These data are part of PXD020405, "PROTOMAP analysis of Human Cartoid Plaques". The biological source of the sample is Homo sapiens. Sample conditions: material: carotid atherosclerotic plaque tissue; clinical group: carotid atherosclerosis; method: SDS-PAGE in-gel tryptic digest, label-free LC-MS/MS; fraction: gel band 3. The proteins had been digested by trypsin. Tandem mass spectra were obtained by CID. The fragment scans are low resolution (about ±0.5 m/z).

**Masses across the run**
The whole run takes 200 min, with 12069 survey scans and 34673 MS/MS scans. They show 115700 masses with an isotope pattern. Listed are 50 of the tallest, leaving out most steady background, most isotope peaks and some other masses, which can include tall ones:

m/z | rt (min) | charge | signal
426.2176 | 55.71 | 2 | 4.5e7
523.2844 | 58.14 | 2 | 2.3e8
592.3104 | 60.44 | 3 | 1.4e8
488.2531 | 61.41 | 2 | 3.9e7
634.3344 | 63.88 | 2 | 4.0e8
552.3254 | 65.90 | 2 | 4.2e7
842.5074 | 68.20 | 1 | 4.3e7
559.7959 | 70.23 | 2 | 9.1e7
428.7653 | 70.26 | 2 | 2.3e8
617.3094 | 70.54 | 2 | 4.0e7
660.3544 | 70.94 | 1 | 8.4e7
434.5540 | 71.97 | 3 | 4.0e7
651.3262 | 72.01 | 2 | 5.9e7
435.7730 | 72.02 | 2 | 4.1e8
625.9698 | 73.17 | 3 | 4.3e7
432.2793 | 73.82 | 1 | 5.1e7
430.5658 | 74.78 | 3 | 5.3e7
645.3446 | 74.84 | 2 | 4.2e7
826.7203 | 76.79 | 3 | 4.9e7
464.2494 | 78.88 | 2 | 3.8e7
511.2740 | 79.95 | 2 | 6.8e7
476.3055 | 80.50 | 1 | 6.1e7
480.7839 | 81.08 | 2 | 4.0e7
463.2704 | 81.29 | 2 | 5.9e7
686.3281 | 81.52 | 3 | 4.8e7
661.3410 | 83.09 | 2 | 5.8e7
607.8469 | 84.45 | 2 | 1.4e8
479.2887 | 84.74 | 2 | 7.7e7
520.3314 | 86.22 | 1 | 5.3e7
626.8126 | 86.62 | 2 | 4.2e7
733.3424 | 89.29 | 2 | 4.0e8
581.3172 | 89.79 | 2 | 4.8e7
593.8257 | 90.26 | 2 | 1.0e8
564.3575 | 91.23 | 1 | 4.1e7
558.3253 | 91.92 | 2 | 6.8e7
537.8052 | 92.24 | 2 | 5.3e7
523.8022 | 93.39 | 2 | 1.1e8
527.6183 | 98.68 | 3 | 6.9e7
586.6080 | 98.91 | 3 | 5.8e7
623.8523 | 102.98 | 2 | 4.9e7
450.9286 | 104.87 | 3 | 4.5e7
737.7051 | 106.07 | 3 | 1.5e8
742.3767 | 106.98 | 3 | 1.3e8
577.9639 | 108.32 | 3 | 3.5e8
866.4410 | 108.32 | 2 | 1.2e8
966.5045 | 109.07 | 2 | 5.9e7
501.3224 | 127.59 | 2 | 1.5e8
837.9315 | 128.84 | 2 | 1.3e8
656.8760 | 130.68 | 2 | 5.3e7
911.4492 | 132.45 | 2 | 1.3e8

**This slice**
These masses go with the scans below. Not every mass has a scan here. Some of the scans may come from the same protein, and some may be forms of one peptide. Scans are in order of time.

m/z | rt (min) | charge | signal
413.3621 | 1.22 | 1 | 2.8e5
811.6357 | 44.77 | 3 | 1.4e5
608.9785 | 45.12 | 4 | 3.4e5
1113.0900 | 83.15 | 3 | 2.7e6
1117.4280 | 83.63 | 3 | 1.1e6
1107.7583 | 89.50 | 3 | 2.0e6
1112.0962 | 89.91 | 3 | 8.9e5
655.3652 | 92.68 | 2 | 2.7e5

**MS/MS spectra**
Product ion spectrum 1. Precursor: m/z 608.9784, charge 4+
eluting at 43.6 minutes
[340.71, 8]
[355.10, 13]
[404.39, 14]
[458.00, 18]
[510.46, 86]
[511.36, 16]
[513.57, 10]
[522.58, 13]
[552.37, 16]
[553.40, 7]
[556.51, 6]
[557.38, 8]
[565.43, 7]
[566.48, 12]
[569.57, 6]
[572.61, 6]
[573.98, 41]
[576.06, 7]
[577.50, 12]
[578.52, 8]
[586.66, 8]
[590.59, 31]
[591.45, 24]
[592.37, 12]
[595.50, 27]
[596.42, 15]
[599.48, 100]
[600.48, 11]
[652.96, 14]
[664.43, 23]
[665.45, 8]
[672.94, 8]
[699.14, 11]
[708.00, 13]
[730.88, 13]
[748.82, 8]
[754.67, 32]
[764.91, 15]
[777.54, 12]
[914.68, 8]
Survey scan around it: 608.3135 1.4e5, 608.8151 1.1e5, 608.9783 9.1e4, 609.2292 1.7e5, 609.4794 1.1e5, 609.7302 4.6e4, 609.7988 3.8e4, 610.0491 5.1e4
Possible identities: unidentified

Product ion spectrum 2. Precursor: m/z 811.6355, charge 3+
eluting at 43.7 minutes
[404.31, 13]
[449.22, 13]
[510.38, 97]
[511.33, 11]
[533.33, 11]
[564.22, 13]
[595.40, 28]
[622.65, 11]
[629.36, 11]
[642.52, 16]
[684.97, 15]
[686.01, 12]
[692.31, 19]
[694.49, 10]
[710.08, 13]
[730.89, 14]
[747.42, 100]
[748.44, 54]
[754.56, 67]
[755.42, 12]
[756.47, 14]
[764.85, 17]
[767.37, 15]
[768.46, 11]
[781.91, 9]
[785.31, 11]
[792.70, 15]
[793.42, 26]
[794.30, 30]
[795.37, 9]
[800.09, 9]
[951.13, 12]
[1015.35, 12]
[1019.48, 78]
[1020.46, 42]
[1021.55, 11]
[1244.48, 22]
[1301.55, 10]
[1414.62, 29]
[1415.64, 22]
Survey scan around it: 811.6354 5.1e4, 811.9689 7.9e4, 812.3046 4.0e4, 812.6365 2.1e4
Possible identities: no confident match

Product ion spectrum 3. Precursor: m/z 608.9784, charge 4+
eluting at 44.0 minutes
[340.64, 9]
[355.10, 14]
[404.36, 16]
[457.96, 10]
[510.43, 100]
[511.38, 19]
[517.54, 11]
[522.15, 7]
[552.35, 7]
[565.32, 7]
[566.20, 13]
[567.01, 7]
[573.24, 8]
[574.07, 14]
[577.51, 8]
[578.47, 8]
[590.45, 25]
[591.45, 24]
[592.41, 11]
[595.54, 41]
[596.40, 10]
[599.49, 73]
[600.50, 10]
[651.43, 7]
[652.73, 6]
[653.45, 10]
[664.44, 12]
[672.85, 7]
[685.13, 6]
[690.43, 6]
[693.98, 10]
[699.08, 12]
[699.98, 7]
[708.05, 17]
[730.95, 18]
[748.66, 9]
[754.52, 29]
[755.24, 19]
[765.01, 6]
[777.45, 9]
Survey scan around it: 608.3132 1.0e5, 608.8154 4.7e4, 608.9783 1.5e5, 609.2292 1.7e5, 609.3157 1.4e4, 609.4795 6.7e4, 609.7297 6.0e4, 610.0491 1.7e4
Possible identities: unknown

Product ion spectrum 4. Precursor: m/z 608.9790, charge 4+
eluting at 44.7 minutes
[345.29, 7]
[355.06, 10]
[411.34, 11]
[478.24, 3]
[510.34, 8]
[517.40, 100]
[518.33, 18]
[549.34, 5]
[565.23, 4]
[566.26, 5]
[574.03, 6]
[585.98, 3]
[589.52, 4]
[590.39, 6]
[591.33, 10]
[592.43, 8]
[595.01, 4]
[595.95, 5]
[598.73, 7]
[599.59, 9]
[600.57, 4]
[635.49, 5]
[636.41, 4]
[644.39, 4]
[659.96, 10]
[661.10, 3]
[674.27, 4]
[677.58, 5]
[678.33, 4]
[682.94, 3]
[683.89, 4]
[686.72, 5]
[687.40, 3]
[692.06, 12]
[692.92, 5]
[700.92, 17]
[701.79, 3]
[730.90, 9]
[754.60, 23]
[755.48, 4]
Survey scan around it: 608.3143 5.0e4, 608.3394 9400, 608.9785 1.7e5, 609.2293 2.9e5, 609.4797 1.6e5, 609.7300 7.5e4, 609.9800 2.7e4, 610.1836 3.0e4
Possible identities: no confident match

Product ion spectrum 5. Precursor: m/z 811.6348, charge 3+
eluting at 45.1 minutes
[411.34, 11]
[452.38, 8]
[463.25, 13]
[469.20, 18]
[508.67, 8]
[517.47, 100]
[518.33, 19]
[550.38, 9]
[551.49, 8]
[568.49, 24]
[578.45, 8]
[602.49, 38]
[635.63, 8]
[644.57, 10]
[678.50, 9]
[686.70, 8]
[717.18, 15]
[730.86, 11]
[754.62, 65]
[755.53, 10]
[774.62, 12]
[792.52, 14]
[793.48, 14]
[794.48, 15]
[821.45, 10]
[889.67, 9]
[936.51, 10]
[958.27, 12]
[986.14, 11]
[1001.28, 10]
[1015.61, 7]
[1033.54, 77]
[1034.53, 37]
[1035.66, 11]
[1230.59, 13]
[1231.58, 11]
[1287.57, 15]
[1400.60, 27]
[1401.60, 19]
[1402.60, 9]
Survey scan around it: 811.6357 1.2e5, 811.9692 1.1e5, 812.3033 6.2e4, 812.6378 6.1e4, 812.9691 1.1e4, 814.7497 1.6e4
Possible identities:
#1 GDAC[+57.0215]DHDDDNDGIPDDKDNC[+57.0215]R[+14.0157] (confidence 35%)
#2 GDAC[+57.0215]DHDDDNDGIPDDKD[+14.0157]NC[+57.0215]R (confidence 30%)
#3 GDAC[+57.0215]DHDDDNDGIPDD[+14.0157]KDNC[+57.0215]R (confidence 15%)
#4 GDAC[+57.0215]DHDDDNDGIPDDK[+14.0157]DNC[+57.0215]R (confidence 5%)
#5 another sequence or form (confidence 15%)
The doubt is over which residue is modified.
Source protein: Thrombospondin-1 (THBS1, P07996)
Interpreted peaks (first sequence): 463.25 y3; 578.45 y4; 821.45 y6; 411.34 y6^2; 936.51 y7; 1033.54 y8; 517.47 y8^2; 602.49 y10^2; 717.18 y12^2; 774.62 y13^2; 889.67 y15^2; 958.27 y16^2; 730.86 y18^3; 754.62 y19^3; 1001.28 b9; 1230.59 b11; 1287.57 b12; 644.57 b12^2; 1400.60 b13; 986.14 b18^2; 1034.53 y8 iso1; 1231.58 b11 iso1; 1401.60 b13 iso1

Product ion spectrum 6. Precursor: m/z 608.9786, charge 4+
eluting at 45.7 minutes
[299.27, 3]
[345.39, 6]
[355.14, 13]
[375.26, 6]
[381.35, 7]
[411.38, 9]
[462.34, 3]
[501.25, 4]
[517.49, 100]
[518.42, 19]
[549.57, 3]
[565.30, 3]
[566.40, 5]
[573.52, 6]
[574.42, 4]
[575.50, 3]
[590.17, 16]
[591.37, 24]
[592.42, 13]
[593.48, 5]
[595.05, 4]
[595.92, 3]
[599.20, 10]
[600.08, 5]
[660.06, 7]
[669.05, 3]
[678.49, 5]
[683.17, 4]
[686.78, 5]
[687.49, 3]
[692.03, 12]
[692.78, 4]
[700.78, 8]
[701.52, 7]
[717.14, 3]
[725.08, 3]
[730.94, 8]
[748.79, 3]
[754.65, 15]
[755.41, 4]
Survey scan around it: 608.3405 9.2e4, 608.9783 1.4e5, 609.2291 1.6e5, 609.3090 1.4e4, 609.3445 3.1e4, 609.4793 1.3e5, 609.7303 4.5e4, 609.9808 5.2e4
Possible identities:
#1 GDAC[+57.0215]DHDDDNDGIPDD[+14.0157]KDNC[+57.0215]R (confidence 15%)
#2 GDAC[+57.0215]DHDDDNDGIPDDKD[+14.0157]NC[+57.0215]R (confidence 10%)
#3 GDAC[+57.0215]DHDDDNDGIPD[+14.0157]DKDNC[+57.0215]R (confidence 10%)
#4 another sequence or form (confidence 65%)
The doubt is over which residue is modified.
Source protein: Thrombospondin-1 (THBS1, P07996), if the peptide is right
Interpreted peaks (first sequence): 411.38 y6^2; 517.49 y8^2; 754.65 y19^3; 700.78 b13^2; 692.03 b13-H2O^2 or y5

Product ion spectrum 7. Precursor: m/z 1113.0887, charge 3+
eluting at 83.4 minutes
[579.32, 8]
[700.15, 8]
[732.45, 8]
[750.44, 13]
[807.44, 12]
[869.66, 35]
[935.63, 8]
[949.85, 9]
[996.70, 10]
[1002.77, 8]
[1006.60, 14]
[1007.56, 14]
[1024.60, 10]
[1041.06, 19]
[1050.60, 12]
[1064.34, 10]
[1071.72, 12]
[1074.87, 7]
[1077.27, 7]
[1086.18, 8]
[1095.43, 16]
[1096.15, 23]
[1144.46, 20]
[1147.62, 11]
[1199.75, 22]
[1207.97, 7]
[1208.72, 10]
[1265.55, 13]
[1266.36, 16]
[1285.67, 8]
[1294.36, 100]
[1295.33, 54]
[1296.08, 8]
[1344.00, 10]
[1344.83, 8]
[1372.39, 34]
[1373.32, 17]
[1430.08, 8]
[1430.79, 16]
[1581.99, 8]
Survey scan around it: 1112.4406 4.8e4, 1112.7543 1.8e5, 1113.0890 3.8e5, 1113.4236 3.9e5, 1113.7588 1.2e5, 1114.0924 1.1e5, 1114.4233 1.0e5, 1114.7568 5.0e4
Possible identities:
#1 DTDM[+15.9949]DGVGDQC[+57.0215]DNC[+57.0215]PLEHN[+0.9840]PDQLDSDSDR (confidence 70%)
#2 DTDM[+15.9949]DGVGDQC[+57.0215]DN[+0.9840]C[+57.0215]PLEHNPDQLDSDSDR (confidence 15%)
#3 another sequence or form (confidence 15%)
The doubt is over which residue is modified.
Source protein: Thrombospondin-1 (THBS1, P07996)
Interpreted peaks (first sequence): 579.32 y5; 935.63 y8; 1050.60 y9; 1147.62 y10; 869.66 y15^2; 1208.72 y20^2; 1294.36 y22^2; 1344.00 y23^2; 1372.39 y24^2; 1430.08 y25^2; 1074.87 y28^3; 750.44 b7; 1096.15 b19^2; 1199.75 y20-H2O^2; 1285.67 y22-H2O^2; 732.45 b7-H2O; 807.44 y7 or b8; 1144.46 b20^2 or y19^2; 1266.36 y21^2 or b22^2

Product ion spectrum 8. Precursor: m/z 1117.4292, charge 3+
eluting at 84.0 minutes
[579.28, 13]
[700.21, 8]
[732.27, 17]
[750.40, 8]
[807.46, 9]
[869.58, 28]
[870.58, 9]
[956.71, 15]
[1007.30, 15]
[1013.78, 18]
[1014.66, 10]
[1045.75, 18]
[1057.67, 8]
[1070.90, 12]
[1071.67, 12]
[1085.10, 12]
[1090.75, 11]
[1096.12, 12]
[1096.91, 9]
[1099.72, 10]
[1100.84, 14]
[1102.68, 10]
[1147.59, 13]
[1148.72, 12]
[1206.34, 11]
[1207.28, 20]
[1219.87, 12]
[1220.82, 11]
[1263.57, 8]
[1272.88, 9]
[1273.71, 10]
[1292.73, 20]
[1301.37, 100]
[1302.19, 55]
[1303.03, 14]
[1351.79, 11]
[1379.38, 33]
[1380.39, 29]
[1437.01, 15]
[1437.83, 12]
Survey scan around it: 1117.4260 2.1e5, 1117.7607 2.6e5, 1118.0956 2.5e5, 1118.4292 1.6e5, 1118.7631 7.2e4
Possible identities:
#1 DTDM[+15.9949]DGVGDQC[+57.0215]DNC[+71.0371]PLEHNPDQLDSDSDR (confidence 40%)
#2 another sequence or form (confidence 60%)
Source protein: Thrombospondin-1 (THBS1, P07996), if the peptide is right
Interpreted peaks: 579.28 y5; 1147.59 y10; 700.21 y12^2; 869.58 y15^2; 956.71 y16^2; 1013.78 y17^2; 1070.90 y18^2; 1301.37 y22^2; 1379.38 y24^2; 1437.01 y25^2; 1007.30 y26^3; 750.40 b7; 1102.68 b19^2; 732.27 b7-H2O; 1045.75 b18^2 or y27^3; 1272.88 y21^2 or b22^2; 1148.72 y10 iso1

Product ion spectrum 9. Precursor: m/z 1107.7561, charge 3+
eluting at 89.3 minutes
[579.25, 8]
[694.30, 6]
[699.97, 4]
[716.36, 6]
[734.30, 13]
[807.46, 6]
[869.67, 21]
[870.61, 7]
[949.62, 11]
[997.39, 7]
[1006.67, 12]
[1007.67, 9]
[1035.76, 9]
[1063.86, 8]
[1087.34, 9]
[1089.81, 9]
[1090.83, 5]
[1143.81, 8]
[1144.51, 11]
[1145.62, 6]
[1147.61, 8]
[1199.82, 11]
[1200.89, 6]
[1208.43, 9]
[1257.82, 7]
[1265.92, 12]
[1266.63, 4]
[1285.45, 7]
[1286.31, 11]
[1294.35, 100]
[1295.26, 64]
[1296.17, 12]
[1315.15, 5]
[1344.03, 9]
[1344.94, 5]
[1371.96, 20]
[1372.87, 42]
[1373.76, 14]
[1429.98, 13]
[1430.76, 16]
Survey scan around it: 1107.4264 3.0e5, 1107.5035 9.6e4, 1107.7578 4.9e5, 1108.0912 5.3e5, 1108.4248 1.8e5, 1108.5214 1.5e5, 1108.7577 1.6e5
Possible identities:
#1 DTDMDGVGDQC[+57.0215]DN[+0.9840]C[+57.0215]PLEHNPDQLDSDSDR (confidence 35%)
#2 DTDMDGVGDQ[+0.9840]C[+57.0215]DNC[+57.0215]PLEHNPDQLDSDSDR (confidence 30%)
#3 DTDMDGVGDQC[+57.0215]DNC[+57.0215]PLEHN[+0.9840]PDQLDSDSDR (confidence 25%)
#4 DTDMDGVGDQC[+57.0215]DNC[+57.0215]PLEHNPDQ[+0.9840]LDSDSDR (confidence 5%)
The doubt is over which residue is modified.
Source protein: Thrombospondin-1 (THBS1, P07996)
Interpreted peaks (first sequence): 579.25 y5; 694.30 y6; 807.46 y7; 1147.61 y10; 699.97 y12^2; 869.67 y15^2; 949.62 y16^2; 1144.51 y19^2; 1208.43 y20^2; 1265.92 y21^2; 1294.35 y22^2; 1344.03 y23^2; 1372.87 y24^2; 1429.98 y25^2; 1035.76 y27^3; 734.30 b7; 1371.96 b24^2; 1285.45 y22-H2O^2; 716.36 b7-H2O

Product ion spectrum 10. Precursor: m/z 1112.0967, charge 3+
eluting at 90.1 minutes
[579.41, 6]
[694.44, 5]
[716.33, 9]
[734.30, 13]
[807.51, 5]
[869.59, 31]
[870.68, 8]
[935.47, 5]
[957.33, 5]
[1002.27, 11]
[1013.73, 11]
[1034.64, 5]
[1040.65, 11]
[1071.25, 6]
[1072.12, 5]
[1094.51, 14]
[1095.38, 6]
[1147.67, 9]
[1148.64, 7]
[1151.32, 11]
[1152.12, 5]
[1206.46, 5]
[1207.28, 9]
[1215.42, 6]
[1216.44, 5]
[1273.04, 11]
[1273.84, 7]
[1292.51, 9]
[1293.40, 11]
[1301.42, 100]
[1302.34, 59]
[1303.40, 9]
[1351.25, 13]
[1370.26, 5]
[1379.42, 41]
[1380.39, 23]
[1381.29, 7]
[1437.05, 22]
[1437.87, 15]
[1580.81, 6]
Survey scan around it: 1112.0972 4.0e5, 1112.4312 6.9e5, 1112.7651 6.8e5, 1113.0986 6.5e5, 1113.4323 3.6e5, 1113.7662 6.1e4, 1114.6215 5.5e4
Possible identities:
#1 DTDMDGVGDQC[+57.0215]DNC[+71.0371]PLEHNPDQLDSDSDR (confidence 70%)
#2 another sequence or form (confidence 30%)
Source protein: Thrombospondin-1 (THBS1, P07996), if the peptide is right
Interpreted peaks: 579.41 y5; 694.44 y6; 807.51 y7; 935.47 y8; 1147.67 y10; 869.59 y15^2; 1013.73 y17^2; 1071.25 y18^2; 1151.32 y19^2; 1215.42 y20^2; 1301.42 y22^2; 1379.42 y24^2; 1437.05 y25^2; 734.30 b7; 1094.51 b19^2; 1580.81 b28^2; 716.33 b7-H2O; 1148.64 y10 iso1

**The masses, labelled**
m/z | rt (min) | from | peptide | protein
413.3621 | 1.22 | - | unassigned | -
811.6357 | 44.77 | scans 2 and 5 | GDAC[+57.0215]DHDDDNDGIPDDKDNC[+57.0215]R[+14.0157] (site uncertain) | THBS1
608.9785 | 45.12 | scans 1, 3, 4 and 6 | GDAC[+57.0215]DHDDDNDGIPDD[+14.0157]KDNC[+57.0215]R (only a guess) | THBS1, if the peptide is right
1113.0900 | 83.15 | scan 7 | DTDM[+15.9949]DGVGDQC[+57.0215]DNC[+57.0215]PLEHN[+0.9840]PDQLDSDSDR (site uncertain) | THBS1
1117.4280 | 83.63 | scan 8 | DTDM[+15.9949]DGVGDQC[+57.0215]DNC[+71.0371]PLEHNPDQLDSDSDR (only a guess) | THBS1, if the peptide is right
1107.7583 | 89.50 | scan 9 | DTDMDGVGDQC[+57.0215]DN[+0.9840]C[+57.0215]PLEHNPDQLDSDSDR (site uncertain) | THBS1
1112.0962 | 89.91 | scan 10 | DTDMDGVGDQC[+57.0215]DNC[+71.0371]PLEHNPDQLDSDSDR (uncertain) | THBS1, if the peptide is right
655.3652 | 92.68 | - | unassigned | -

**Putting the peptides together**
- Scans 5, 7 and 9: 2 peptides of Thrombospondin-1 (THBS1, P07996). These scans cover residues 823-851 and 891-911 of its 1170 residues. Scans 6, 8 and 10 may belong here too.